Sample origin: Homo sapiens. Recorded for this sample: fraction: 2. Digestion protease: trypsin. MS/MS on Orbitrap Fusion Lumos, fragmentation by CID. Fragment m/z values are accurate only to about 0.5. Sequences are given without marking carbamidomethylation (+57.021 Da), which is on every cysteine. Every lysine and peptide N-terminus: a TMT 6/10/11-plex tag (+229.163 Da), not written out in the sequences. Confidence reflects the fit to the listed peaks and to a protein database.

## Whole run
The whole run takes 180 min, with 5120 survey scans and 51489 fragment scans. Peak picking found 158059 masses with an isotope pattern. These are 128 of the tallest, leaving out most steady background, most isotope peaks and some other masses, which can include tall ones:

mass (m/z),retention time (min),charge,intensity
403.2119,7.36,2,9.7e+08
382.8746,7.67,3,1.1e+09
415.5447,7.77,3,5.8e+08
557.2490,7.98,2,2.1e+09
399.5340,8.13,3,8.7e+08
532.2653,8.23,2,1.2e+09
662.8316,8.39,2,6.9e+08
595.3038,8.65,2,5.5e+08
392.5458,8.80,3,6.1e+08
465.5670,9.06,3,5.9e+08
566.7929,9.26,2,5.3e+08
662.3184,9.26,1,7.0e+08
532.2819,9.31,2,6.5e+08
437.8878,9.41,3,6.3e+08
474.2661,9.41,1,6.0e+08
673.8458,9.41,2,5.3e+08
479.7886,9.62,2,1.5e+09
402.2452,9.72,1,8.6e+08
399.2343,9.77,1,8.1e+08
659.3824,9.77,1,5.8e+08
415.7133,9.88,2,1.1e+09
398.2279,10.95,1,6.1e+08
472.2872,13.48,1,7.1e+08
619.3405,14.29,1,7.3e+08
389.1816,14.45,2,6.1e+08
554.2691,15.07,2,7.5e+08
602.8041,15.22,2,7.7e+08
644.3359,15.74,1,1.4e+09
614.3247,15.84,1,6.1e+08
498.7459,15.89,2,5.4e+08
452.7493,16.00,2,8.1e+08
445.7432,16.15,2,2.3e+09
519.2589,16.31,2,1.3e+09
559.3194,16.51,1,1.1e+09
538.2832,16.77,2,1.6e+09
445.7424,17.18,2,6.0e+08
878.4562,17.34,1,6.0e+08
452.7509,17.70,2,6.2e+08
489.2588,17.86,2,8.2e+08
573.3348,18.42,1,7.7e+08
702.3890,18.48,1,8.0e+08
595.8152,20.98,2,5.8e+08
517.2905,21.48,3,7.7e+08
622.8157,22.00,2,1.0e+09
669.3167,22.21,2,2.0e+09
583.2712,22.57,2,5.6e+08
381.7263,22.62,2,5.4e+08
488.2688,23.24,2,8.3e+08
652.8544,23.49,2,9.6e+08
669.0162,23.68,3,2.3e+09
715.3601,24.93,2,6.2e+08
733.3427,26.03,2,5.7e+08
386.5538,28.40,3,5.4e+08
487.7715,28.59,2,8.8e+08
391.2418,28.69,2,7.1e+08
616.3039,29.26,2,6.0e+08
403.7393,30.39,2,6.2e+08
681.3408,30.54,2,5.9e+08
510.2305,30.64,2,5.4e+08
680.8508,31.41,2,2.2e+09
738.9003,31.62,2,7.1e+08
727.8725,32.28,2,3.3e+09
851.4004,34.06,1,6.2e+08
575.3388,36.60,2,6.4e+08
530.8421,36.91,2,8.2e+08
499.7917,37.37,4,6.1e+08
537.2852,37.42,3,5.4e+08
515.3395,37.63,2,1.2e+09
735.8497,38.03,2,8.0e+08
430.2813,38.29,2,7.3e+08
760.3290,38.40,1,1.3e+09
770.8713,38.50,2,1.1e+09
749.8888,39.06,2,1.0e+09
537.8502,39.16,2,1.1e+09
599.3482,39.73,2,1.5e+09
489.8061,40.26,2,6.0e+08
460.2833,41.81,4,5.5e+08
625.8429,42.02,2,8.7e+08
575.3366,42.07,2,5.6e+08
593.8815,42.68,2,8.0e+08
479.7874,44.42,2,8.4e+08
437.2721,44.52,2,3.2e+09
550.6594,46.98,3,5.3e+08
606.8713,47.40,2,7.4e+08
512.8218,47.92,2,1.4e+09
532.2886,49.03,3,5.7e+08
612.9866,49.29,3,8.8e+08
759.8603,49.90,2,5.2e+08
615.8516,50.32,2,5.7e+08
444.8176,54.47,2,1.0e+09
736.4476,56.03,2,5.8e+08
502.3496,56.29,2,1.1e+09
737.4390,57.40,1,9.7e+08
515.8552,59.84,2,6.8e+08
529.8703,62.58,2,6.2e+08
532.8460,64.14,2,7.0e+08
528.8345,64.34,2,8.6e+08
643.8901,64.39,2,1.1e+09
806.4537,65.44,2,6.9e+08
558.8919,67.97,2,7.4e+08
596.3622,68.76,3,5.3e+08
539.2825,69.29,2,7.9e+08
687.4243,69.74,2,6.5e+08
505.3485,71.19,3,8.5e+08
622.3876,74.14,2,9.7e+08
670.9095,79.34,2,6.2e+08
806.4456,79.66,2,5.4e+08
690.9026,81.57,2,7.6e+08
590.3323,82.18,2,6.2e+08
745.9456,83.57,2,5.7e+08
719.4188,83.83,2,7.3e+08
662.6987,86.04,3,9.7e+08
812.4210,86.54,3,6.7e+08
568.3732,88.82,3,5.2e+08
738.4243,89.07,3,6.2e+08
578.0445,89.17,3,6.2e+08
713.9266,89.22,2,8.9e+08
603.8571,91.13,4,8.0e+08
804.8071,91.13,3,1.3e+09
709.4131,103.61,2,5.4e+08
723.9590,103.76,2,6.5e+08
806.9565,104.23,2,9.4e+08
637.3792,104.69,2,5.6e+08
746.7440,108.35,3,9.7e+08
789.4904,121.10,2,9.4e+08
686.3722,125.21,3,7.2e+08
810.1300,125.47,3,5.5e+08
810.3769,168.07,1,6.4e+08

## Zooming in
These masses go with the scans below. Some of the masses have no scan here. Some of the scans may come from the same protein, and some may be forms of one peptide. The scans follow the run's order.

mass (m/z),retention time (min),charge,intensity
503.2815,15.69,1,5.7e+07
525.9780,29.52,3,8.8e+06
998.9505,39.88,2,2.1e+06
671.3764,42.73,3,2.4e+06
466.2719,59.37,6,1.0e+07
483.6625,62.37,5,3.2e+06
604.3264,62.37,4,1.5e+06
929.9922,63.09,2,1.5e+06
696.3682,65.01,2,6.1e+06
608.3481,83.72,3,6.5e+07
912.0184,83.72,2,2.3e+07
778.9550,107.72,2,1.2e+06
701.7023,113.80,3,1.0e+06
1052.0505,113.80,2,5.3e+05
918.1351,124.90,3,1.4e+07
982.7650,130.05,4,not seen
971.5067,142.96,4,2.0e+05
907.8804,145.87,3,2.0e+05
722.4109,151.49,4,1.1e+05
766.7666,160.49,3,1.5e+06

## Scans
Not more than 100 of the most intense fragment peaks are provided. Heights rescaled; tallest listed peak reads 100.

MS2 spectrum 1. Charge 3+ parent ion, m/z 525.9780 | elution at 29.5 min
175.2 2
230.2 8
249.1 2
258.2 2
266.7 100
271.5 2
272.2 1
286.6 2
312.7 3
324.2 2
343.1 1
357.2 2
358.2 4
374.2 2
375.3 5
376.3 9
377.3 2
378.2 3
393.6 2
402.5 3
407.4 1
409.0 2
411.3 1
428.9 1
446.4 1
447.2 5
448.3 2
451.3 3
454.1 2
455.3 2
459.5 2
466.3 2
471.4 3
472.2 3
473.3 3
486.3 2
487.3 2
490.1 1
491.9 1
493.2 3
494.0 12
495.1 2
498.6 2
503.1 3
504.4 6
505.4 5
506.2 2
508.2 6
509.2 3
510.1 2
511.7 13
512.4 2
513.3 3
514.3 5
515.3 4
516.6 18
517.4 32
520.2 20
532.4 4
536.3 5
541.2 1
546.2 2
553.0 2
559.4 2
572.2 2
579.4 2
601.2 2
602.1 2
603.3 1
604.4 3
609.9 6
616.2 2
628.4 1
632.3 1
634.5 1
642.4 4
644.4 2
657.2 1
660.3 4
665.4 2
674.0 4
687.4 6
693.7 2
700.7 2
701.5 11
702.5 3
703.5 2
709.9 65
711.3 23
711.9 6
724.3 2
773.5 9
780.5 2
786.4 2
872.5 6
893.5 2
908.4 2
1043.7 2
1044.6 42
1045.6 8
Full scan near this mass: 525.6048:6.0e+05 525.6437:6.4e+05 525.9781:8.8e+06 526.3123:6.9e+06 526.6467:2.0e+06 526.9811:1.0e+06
Peak annotations:
mz,ion
175.2,y1
266.7,y2++
358.2,b1
402.5,y5++
472.2,b2
520.2,p-H2O+++
532.4,y2
553.0,y8++
609.9,y9++
660.3,b4
701.5,b9++
773.5,b5
872.5,b6
1044.6,b8
1045.6,b8 isotope
Ranked matches:
#1 QNSTLVGDKR (almost certain, 99%)
Protein: ATPase family AAA domain-containing protein 2 (ATAD2, Q6PL18)

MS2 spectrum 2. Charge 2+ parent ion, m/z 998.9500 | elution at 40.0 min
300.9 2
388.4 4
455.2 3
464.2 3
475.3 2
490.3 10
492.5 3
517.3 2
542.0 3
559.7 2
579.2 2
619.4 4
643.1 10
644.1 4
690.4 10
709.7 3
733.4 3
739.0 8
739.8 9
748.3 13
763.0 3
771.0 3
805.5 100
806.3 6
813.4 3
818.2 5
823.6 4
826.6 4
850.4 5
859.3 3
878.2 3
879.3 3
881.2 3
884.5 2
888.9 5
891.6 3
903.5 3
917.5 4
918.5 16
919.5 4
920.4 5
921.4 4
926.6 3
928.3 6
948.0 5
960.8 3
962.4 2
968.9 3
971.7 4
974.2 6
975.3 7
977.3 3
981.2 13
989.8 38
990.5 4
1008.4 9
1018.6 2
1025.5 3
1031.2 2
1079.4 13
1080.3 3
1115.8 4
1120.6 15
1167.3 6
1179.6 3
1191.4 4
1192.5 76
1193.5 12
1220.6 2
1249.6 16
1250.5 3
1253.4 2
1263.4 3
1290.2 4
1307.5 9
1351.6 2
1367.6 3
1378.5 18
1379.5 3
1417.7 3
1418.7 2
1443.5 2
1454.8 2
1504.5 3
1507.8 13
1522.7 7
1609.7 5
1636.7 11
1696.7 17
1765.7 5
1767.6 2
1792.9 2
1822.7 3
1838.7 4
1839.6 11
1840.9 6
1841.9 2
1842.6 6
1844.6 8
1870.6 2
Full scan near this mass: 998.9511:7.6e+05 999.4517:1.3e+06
Peak annotations:
mz,ion
388.4,b2
475.3,b3
490.3,y4
619.4,y5
690.4,b5
748.3,y6
805.5,b6 or y14++
918.5,b7
919.5,b7 isotope
989.8,p-H2O++
1008.4,y8
1079.4,y9
1080.3,y9 isotope
1120.6,b9
1192.5,y10
1193.5,y10 isotope
1249.6,b10
1250.5,b10 isotope
1307.5,y11
1378.5,b11
1379.5,b11 isotope
1417.7,y12-H2O
1507.8,b12
1522.7,y13
1609.7,y14
1636.7,b13
1696.7,y15
1765.7,b14
Ranked matches:
#1 ASSSQDLAMEEEEEGR (almost certain, 99%)
Protein: Period circadian protein homolog 1 (PER1, O15534)

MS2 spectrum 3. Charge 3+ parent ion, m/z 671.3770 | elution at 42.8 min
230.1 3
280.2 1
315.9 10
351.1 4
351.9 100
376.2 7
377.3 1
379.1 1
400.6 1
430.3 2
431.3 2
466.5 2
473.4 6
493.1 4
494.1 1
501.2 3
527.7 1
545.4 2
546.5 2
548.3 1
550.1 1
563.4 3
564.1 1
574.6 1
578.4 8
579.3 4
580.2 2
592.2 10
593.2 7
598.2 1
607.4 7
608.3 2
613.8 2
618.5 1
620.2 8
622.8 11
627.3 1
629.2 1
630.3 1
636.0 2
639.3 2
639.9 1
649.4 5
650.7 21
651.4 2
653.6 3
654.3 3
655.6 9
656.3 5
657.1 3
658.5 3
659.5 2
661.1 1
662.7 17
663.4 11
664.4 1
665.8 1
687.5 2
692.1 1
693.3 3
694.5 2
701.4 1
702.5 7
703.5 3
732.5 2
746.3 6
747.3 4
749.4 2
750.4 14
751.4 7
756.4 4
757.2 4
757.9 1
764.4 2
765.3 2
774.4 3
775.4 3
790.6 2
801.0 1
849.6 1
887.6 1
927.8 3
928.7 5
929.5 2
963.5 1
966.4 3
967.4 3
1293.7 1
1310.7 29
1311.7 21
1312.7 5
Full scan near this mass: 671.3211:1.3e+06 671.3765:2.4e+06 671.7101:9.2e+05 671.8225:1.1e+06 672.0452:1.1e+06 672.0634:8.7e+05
Peak annotations:
mz,ion
315.9,y6++
351.9,b2++
501.2,y5
563.4,b7++
607.4,y13++
620.2,b8++
655.6,y14++
663.4,b9++
687.5,y7
702.5,b2
703.5,b2 isotope
774.4,y8
1310.7,y14
1311.7,y14 isotope
Ranked matches:
#1 KDPPSAALSGEGATPR (almost certain, 99%)
Protein: Period circadian protein homolog 1 (PER1, O15534)

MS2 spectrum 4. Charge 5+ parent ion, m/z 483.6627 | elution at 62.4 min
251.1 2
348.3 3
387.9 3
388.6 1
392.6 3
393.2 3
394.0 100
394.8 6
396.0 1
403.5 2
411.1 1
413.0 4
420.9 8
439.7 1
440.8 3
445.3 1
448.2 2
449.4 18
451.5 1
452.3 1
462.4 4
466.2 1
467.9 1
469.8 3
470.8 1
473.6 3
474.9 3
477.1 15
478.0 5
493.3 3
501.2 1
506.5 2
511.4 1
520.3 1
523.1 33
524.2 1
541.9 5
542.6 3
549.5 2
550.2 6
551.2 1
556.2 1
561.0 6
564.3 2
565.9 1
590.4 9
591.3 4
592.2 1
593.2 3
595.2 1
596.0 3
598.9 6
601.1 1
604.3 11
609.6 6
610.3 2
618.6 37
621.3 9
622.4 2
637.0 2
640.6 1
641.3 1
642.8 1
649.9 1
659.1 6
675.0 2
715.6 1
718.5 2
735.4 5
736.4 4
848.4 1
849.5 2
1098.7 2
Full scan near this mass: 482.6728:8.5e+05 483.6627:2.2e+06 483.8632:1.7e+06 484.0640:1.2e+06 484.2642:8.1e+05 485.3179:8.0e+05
Peak annotations:
mz,ion
348.3,y3++
393.2,b1
394.0,y7+++
477.1,y5++ or y9+++
493.3,b6++
506.5,b2
523.1,y10+++
590.4,y7++
604.3,b3-NH3
618.6,b8++
621.3,b3
622.4,b3 isotope
659.1,y8++
735.4,b4
Ranked matches:
#1 YLDNIHLHPEEEKYR (almost certain, 99%)
Protein: UBX domain-containing protein 6 (UBXN6, Q9BZV1)

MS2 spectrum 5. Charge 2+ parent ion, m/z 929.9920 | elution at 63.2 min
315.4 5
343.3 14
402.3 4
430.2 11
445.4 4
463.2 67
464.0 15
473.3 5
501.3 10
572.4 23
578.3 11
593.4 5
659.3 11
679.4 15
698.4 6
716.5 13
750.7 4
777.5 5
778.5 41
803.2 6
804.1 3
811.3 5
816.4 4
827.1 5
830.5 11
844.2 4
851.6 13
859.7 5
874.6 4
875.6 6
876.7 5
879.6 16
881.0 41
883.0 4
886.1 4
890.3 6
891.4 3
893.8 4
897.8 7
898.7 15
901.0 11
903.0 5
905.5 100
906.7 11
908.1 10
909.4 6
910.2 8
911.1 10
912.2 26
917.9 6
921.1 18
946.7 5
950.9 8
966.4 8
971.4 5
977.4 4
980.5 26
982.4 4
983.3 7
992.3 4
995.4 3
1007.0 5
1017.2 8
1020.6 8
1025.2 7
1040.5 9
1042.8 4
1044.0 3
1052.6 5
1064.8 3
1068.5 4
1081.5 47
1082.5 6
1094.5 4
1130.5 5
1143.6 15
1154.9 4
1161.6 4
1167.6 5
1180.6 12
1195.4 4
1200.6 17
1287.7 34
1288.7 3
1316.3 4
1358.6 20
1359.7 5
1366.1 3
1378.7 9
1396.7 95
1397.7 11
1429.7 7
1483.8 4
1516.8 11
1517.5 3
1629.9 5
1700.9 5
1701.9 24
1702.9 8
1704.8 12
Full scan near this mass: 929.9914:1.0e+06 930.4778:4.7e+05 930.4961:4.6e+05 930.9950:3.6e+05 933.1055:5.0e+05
Peak annotations:
mz,ion
315.4,a1
343.3,b1
402.3,a2
430.2,b2
445.4,y2-H2O
463.2,y2
473.3,a3
501.3,b3
572.4,b4
578.3,y3
659.3,b5
679.4,y4
698.4,b6-H2O
716.5,b6
778.5,y5
879.6,b7
921.1,p-H2O++
966.4,b8
980.5,y7
1081.5,b9
1082.5,b9 isotope
1143.6,y8
1180.6,b10
1200.6,y9
1287.7,y10
1288.7,y10 isotope
1358.6,y11
1359.7,y11 isotope
1378.7,b12-H2O
1396.7,b12
1397.7,b12 isotope
1429.7,y12
1483.8,b13
1516.8,y13
Ranked matches:
#1 LSAASGYSDVTDSK (almost certain, 99%)
Protein: Putative postmeiotic segregation increased 2-like protein 11 (PMS2P11, Q13670)

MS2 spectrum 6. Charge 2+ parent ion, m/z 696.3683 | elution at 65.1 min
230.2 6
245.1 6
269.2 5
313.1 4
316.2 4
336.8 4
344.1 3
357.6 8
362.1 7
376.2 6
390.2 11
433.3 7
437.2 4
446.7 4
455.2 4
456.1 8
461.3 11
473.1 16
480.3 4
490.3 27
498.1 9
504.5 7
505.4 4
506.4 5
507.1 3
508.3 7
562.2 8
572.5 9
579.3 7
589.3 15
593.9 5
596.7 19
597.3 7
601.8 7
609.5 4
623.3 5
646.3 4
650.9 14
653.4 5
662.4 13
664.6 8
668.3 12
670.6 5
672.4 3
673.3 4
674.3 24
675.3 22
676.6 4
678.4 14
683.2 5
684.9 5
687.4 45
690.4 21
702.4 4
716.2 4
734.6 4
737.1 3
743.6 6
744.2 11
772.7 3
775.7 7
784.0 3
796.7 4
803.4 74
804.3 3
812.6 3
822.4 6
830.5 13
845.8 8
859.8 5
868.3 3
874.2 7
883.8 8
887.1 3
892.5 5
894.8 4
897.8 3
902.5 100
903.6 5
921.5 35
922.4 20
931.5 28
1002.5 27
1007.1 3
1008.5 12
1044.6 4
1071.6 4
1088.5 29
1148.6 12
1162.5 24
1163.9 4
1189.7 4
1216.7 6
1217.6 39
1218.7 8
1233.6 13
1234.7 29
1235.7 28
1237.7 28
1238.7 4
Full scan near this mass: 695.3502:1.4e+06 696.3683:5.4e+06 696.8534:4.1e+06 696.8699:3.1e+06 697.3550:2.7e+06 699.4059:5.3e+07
Peak annotations:
mz,ion
390.2,b1
433.3,a2
461.3,b2
490.3,y3
562.2,b3
589.3,y4
662.4,a4
672.4,b4-H2O
673.3,b4-NH3
687.4,p-H2O++
690.4,b4
702.4,y5
803.4,b5
804.3,b5 isotope
830.5,y6
902.5,b6
903.6,b6 isotope
931.5,y7
1002.5,y8
1071.6,b7-NH3
1088.5,b7
1189.7,a8
1217.6,b8
1218.7,b8 isotope
Ranked matches:
#1 CATQLVWER (almost certain, 99%)
Protein: Serine racemase (SRR, Q9GZT4)

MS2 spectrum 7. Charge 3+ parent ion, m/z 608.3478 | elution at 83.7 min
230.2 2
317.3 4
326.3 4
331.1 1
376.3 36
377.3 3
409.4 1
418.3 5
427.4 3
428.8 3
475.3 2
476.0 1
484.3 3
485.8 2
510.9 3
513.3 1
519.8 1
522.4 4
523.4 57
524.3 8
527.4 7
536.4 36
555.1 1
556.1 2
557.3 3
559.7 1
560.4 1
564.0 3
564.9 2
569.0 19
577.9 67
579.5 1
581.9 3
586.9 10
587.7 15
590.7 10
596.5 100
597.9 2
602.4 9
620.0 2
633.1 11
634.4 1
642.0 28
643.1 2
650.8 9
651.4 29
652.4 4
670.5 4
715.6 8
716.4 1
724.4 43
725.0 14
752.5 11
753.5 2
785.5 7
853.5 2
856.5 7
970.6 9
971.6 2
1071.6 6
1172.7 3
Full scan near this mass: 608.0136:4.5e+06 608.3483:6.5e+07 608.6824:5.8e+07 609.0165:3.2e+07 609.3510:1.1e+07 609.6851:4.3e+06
Peak annotations:
mz,ion
326.3,y3++
376.3,y1
377.3,y1 isotope
427.4,y5++
428.8,b6++
475.3,y6-H2O++
484.3,y6++
510.9,y7-H2O++
523.4,y2
524.3,y2 isotope
527.4,b8-H2O++
536.4,b8++
557.3,b3
569.0,y8-NH3++
586.9,b9++
602.4,p-H2O+++
642.0,b10-H2O++
650.8,b10++
651.4,y3
670.5,b4
715.6,b11-H2O++
724.4,b11++
752.5,y4
753.5,y4 isotope
785.5,b5
856.5,b6
970.6,b7
971.6,b7 isotope
1071.6,b8
1172.7,b9
Ranked matches:
#1 EVVLDANTTQFK (almost certain, 99%)
Protein: 1-phosphatidylinositol 4,5-bisphosphate phosphodiesterase beta-3 (PLCB3, Q01970)

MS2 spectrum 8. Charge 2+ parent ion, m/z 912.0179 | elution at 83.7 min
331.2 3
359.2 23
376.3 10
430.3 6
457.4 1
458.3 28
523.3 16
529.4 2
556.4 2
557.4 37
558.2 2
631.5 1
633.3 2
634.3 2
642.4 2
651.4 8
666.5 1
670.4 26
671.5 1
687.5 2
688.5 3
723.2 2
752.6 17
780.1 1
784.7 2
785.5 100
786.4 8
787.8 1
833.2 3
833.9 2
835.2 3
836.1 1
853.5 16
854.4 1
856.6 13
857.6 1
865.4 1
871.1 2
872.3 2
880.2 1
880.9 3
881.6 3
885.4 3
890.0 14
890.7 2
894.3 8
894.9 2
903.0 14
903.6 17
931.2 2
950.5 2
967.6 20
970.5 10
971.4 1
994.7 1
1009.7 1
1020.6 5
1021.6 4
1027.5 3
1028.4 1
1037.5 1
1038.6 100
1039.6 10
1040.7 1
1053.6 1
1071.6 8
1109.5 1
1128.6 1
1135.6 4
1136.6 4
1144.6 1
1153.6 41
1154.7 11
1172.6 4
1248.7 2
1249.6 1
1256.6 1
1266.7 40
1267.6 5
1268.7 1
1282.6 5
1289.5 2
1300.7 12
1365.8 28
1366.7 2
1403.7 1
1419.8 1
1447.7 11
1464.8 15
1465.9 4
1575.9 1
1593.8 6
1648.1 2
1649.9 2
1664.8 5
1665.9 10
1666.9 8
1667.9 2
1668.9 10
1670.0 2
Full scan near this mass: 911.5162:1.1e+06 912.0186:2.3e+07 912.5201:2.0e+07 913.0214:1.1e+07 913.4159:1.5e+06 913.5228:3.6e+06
Same neutral mass as scan 7, at another charge and at about the same time. Shared peaks include scan 7's b6, b7, b8, b9, y1, y2, y3 and y4.
Peak annotations:
mz,ion
331.2,a1
359.2,b1
376.3,y1
430.3,a2
458.3,b2
523.3,y2
529.4,a3
557.4,b3
558.2,b3 isotope
642.4,a4
651.4,y3
670.4,b4
671.5,b4 isotope
752.6,y4
785.5,b5
786.4,b5 isotope
853.5,y5
854.4,y5 isotope
856.6,b6
857.6,b6 isotope
903.0,p-H2O++
967.6,y6
970.5,b7
971.4,b7 isotope
1020.6,y7-H2O
1038.6,y7
1039.6,y7 isotope
1071.6,b8
1135.6,y8-H2O
1136.6,y8-NH3
1153.6,y8
1172.6,b9
1248.7,y9-H2O
1249.6,y9-H2O isotope
1266.7,y9
1267.6,y9 isotope
1282.6,b10-H2O
1300.7,b10
1365.8,y10
1366.7,y10 isotope
1447.7,b11
1464.8,y11
1465.9,y11 isotope
Ranked matches:
#1 EVVLDANTTQFK (almost certain, 99%)
Protein: 1-phosphatidylinositol 4,5-bisphosphate phosphodiesterase beta-3 (PLCB3, Q01970)

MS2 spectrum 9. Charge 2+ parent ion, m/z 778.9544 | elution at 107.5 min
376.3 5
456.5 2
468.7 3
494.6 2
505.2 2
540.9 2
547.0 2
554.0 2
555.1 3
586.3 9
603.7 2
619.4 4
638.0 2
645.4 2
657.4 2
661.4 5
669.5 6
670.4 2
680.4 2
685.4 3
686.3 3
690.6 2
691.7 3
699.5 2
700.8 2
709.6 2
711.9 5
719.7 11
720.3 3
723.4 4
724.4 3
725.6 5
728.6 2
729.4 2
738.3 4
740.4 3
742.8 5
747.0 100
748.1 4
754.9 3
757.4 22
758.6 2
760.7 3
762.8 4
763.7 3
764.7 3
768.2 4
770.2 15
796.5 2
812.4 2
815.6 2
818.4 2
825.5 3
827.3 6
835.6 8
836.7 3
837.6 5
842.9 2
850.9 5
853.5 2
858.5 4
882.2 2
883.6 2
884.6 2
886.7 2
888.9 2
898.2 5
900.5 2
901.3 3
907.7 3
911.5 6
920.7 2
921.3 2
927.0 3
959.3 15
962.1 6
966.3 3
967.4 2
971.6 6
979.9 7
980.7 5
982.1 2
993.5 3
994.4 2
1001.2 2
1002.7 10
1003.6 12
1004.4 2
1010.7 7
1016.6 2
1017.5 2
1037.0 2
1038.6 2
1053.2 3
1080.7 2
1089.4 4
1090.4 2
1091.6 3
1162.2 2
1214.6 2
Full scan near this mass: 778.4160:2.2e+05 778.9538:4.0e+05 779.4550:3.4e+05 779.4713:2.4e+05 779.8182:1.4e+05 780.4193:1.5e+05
Peak annotations:
mz,ion
586.3,b3
770.2,p-H2O++
858.5,y7
911.5,b6
971.6,y8
1010.7,b7
Ranked matches:
#1 LQDLLVVPM[Oxidation]QR (highly likely, 90%)
Protein: Isoform 2 of Guanine nucleotide exchange factor VAV2 (VAV2, P52735-2) (or a close relative)

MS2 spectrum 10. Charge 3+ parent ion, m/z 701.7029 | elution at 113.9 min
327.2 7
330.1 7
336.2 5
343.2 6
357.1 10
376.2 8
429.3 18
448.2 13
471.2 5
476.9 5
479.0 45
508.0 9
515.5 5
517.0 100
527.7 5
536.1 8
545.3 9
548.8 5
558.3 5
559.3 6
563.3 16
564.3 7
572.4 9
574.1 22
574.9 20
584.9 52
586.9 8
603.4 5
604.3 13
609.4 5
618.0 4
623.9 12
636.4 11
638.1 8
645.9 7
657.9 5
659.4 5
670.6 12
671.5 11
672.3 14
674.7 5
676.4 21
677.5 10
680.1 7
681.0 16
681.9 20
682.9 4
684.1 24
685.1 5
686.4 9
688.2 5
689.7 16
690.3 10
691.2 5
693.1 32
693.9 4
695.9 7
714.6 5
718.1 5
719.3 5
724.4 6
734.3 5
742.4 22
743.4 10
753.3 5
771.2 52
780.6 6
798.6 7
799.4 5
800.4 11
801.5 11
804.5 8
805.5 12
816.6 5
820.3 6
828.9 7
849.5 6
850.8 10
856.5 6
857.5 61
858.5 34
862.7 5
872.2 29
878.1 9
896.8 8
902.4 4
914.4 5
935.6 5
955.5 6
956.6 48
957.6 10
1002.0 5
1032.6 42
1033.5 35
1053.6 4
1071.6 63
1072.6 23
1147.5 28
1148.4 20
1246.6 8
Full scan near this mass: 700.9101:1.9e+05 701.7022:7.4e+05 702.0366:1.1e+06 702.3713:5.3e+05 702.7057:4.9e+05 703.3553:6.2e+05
Peak annotations:
mz,ion
448.2,y4
479.0,b8++
508.0,y9-H2O++
517.0,y9++
545.3,y5-H2O
558.3,b4
563.3,y5
564.3,y5 isotope
584.9,b10++
623.9,y11++
672.3,y12-H2O++
676.4,y6
677.5,y6 isotope
724.4,b6-H2O
742.4,b6
743.4,b6 isotope
771.2,b13++
804.5,y7
857.5,b7
858.5,b7 isotope
872.2,b15++ or y17-H2O++
935.6,y8
956.6,b8
957.6,b8 isotope
1032.6,y9
1033.5,y9 isotope
1053.6,b9-H2O
1071.6,b9
1072.6,b9 isotope
1147.5,y10
1148.4,y10 isotope
1246.6,y11
Ranked matches:
#1 IGASLADVDPMQLDSSVR (almost certain, 99%)
Protein: ATPase family AAA domain-containing protein 2 (ATAD2, Q6PL18)

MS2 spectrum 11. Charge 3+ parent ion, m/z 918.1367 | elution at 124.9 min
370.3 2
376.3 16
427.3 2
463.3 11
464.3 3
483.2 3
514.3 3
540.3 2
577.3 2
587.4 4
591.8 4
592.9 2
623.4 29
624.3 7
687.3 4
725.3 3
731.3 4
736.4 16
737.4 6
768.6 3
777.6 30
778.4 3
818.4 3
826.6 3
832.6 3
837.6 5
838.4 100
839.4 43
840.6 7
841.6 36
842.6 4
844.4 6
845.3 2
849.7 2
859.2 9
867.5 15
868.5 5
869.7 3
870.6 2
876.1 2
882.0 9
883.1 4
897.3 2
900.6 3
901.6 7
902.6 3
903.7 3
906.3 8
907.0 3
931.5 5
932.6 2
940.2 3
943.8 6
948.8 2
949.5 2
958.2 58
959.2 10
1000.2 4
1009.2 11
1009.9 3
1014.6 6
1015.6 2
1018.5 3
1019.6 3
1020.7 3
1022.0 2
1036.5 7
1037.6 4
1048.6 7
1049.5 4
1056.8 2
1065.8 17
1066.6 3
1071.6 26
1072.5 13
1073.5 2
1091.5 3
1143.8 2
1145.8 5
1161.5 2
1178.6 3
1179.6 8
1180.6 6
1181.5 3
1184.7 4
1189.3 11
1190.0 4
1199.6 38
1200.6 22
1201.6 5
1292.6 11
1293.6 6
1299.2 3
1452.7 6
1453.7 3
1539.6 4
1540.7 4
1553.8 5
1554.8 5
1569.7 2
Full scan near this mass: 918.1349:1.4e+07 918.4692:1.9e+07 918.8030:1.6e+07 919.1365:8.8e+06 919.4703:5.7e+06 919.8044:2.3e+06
Peak annotations:
mz,ion
376.3,y1
463.3,y2
623.4,y3
725.3,b4
736.4,y4
737.4,y4 isotope
777.6,y12++
838.4,b5
839.4,b5 isotope
841.6,b13++
859.2,y13++
867.5,y5
868.5,y5 isotope
958.2,y15++
1009.2,b16++
1018.5,b7-H2O
1019.6,b7-H2O isotope
1036.5,b7
1037.6,b7 isotope
1065.8,b17++
1071.6,y7
1072.5,y7 isotope
1184.7,y8
1189.3,b19++
1199.6,b8
1200.6,b8 isotope
1553.8,y12
1554.8,y12 isotope
Ranked matches:
#1 AYCTIPTYPSGQIGFMLCSK (almost certain, 99%)
Protein: Spermidine synthase (SRM, P19623)

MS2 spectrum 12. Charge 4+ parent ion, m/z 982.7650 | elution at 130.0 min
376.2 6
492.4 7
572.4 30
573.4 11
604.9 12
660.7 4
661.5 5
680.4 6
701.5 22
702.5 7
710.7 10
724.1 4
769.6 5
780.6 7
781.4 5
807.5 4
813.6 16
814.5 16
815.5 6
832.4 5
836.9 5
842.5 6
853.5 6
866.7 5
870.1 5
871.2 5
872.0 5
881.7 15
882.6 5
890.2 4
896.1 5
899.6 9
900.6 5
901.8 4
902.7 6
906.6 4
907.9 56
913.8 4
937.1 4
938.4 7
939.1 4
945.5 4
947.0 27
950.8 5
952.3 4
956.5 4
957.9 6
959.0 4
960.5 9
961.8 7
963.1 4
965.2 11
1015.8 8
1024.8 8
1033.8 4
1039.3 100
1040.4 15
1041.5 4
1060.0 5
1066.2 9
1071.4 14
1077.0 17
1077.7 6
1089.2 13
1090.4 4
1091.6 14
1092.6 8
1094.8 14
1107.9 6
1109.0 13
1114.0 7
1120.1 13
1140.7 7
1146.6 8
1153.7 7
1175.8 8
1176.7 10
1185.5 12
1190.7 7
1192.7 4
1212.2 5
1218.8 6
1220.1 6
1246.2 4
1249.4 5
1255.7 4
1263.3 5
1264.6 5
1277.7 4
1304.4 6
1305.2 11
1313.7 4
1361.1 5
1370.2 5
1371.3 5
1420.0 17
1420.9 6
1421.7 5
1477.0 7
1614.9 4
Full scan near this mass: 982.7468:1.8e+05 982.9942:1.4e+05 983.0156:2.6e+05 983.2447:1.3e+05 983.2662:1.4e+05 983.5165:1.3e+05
Peak annotations:
mz,ion
376.2,y1
572.4,y3
573.4,y3 isotope
701.5,y4
702.5,y4 isotope
881.7,b13++
960.5,y6-NH3
965.2,b15-H2O++
1024.8,b16++
1089.2,b17++
1091.6,y7
1092.6,y7 isotope
1153.7,b18++
1190.7,y8
1371.3,y23++
Ranked matches:
#1 KPTTDEGTASSEVNATEEMSTLVNYIEPVK (almost certain, 99%)
Protein: 1-phosphatidylinositol 4,5-bisphosphate phosphodiesterase beta-3 (PLCB3, Q01970)

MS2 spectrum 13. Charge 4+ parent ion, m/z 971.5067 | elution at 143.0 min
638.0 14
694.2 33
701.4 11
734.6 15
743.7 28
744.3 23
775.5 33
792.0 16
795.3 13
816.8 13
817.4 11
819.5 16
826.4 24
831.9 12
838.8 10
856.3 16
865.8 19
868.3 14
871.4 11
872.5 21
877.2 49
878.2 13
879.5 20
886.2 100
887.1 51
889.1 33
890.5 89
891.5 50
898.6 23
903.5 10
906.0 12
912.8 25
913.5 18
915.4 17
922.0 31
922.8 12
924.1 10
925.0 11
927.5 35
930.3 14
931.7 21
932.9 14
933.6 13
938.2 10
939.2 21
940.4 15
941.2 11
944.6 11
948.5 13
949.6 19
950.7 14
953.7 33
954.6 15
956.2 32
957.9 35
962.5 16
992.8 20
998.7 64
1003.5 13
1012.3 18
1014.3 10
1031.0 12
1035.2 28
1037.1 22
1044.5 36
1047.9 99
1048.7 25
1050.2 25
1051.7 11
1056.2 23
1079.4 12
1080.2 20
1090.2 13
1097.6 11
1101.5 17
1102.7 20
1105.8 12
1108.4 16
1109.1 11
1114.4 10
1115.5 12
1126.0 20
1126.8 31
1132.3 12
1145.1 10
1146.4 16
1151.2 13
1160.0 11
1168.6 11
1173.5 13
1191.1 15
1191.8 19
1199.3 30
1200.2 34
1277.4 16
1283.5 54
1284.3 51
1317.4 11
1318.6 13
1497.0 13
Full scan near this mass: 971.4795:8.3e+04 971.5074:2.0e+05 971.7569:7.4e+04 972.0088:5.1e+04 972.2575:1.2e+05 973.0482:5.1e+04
Peak annotations:
mz,ion
775.5,y9
819.5,b5
872.5,b6-H2O
886.2,y18++
890.5,b6
891.5,b6 isotope
922.0,y19++
933.6,y11
1044.5,y22++
1097.6,b8-H2O or y33+++
1115.5,b8
1199.3,y24++
1277.4,y26++
1283.5,b22++
1497.0,y30++
Ranked matches:
#1 FSELLAPQDVGVFYGSTAPSRLPTWGTGASAGSGLR as its M+1 isotope (highly likely, 90%)
Protein: Period circadian protein homolog 1 (PER1, O15534)

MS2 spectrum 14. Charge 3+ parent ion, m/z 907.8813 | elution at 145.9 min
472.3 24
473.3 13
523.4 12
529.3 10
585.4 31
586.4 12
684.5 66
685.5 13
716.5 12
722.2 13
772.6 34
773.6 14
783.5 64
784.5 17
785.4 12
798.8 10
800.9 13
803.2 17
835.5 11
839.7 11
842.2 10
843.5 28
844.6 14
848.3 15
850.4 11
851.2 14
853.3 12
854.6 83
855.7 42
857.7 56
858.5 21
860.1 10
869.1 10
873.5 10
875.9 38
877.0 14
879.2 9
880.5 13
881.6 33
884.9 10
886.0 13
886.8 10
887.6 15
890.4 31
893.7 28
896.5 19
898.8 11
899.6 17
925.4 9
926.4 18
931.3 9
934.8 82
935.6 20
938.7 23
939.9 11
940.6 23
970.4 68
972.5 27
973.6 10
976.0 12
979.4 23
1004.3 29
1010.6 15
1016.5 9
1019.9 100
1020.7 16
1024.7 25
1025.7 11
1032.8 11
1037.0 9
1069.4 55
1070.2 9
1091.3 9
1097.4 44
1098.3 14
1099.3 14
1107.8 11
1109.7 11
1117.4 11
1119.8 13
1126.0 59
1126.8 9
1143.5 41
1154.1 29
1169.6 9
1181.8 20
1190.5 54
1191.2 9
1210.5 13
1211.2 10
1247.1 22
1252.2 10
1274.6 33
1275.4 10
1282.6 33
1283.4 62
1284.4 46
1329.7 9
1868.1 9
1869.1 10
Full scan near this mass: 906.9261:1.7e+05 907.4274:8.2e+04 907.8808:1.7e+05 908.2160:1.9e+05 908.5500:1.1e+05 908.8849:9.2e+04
Peak annotations:
mz,ion
472.3,b2
529.3,y4
585.4,b3
586.4,b3 isotope
684.5,b4
685.5,b4 isotope
722.2,y10++
772.6,y11++ or y6
783.5,b5
784.5,b5 isotope
843.5,y7
844.6,y7 isotope
854.6,b6
855.7,b6 isotope
875.9,b13++
886.0,y14++
931.3,b14-H2O++
934.8,y15++
970.4,y16++
972.5,y8
973.6,y8 isotope
976.0,b15++
1019.9,y17++
1032.8,b16++
1069.4,y18++
1097.4,b17++
1126.0,y19++
1154.1,b18++
1190.5,y20++
1210.5,b19++
1274.6,b20++
1329.7,y9
1868.1,y15
1869.1,y15 isotope
Ranked matches:
#1 IELVVAPAGVTLKEANEILQR (almost certain, 99%)
Protein: Inosine-5'-monophosphate dehydrogenase 1 (IMPDH1, P20839)

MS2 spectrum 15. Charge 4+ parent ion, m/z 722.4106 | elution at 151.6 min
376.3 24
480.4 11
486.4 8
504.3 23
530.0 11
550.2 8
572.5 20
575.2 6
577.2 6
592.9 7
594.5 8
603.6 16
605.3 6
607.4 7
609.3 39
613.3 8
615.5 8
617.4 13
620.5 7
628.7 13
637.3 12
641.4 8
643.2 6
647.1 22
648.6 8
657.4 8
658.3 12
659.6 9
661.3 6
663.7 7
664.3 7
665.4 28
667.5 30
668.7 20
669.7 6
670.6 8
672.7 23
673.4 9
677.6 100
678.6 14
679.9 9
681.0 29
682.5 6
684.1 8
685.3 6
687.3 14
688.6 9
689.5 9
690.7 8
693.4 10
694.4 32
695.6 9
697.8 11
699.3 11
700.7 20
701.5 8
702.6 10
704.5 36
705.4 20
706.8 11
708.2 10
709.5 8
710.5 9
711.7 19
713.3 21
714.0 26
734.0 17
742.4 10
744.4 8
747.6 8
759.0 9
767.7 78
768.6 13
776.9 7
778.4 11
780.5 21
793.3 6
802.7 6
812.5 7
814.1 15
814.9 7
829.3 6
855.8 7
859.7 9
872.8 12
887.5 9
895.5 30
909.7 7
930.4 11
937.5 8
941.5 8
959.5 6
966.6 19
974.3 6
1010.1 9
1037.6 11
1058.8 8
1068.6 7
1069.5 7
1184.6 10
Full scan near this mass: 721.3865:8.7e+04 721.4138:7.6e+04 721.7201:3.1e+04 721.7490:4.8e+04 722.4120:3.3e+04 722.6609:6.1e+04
Peak annotations:
mz,ion
376.3,y1
480.4,y6++ or b7++
504.3,y2
572.5,y8++
605.3,y3
677.6,y10++
734.0,y11++
767.7,b12++
872.8,b14++
1058.8,b8
Ranked matches:
#1 EATTLTIVFSQLPLPSPQETQK (highly likely, 90%)
Protein: Cyclin-D1-binding protein 1 (CCNDBP1, O95273)

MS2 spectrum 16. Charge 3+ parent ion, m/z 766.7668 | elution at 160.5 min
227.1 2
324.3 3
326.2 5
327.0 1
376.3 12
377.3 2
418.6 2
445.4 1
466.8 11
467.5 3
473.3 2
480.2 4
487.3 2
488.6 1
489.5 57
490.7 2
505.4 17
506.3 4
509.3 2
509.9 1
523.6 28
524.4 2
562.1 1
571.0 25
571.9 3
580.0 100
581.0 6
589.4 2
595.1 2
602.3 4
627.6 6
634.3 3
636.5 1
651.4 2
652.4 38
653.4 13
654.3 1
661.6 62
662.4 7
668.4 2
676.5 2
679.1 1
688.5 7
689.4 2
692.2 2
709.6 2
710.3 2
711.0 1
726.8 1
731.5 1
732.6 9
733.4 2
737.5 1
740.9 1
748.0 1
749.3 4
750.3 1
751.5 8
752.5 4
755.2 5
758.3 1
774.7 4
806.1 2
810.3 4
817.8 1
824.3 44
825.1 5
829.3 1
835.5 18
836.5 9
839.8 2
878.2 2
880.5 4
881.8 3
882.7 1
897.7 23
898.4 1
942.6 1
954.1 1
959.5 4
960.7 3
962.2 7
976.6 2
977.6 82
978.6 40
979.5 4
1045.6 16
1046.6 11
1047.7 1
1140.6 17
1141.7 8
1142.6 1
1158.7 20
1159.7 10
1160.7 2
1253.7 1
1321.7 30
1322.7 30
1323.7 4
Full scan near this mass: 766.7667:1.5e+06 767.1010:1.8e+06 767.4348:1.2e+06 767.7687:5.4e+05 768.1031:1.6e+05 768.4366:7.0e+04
Peak annotations:
mz,ion
376.3,y1
377.3,y1 isotope
466.8,b6++
489.5,y6++
505.4,y2
506.3,y2 isotope
523.6,b7++
571.0,y7++ or b8-H2O++
580.0,b8++
627.6,y8++
634.3,y3-H2O
652.4,y3
653.4,y3 isotope
661.6,b9++
688.5,b4
689.4,b4 isotope
732.6,y10++
751.5,y4
752.5,y4 isotope
806.1,y11++
824.3,b12++
835.5,b5
836.5,b5 isotope
880.5,y5
897.7,b13++
959.5,y6-H2O
960.7,y6-H2O isotope
977.6,y6
978.6,y6 isotope
1045.6,b7
1046.6,b7 isotope
1140.6,y7
1141.7,y7 isotope
1158.7,b8
1159.7,b8 isotope
1321.7,b9
1322.7,b9 isotope
Ranked matches:
#1 EMVVFPLLYPEVFEK (almost certain, 99%)
Protein: ATPase family AAA domain-containing protein 2 (ATAD2, Q6PL18)

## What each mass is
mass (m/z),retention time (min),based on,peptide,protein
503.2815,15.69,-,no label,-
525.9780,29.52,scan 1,QNSTLVGDKR,ATAD2
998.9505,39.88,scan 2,ASSSQDLAMEEEEEGR,PER1
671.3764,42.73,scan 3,KDPPSAALSGEGATPR,PER1
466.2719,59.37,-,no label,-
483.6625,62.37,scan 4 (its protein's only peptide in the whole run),YLDNIHLHPEEEKYR,UBXN6 (rests on one peptide)
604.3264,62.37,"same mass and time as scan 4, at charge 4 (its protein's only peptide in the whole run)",YLDNIHLHPEEEKYR,UBXN6 (rests on one peptide)
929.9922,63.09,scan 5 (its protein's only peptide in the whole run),LSAASGYSDVTDSK,PMS2P11 (rests on one peptide)
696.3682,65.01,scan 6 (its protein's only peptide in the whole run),CATQLVWER,SRR (rests on one peptide)
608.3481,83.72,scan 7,EVVLDANTTQFK,PLCB3
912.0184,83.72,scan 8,EVVLDANTTQFK,PLCB3
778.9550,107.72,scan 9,LQDLLVVPM[Oxidation]QR,VAV2 (or a close relative)
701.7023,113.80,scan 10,IGASLADVDPMQLDSSVR,ATAD2
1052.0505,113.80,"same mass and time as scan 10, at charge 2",IGASLADVDPMQLDSSVR,ATAD2
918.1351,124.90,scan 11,AYCTIPTYPSGQIGFMLCSK,SRM
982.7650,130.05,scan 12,KPTTDEGTASSEVNATEEMSTLVNYIEPVK,PLCB3
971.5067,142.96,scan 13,FSELLAPQDVGVFYGSTAPSRLPTWGTGASAGSGLR as its M+1 isotope,PER1
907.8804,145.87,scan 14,IELVVAPAGVTLKEANEILQR,IMPDH1
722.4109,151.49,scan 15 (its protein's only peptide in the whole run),EATTLTIVFSQLPLPSPQETQK,CCNDBP1 (rests on one peptide)
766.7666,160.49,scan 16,EMVVFPLLYPEVFEK,ATAD2

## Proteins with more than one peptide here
- Scans 1, 10 and 16: 3 peptides of ATPase family AAA domain-containing protein 2 (ATAD2, Q6PL18). These scans cover residues 407-424, 440-454 and 1129-1138 of its 1390 residues.
- Scans 2, 3 and 13: 3 peptides of Period circadian protein homolog 1 (PER1, O15534). These scans cover residues 254-289, 679-694 and 1260-1275 of its 1290 residues.
- Scans 7, 8 and 12: 2 peptides of 1-phosphatidylinositol 4,5-bisphosphate phosphodiesterase beta-3 (PLCB3, Q01970). These scans cover residues 572-601 and 1070-1081 of its 1234 residues.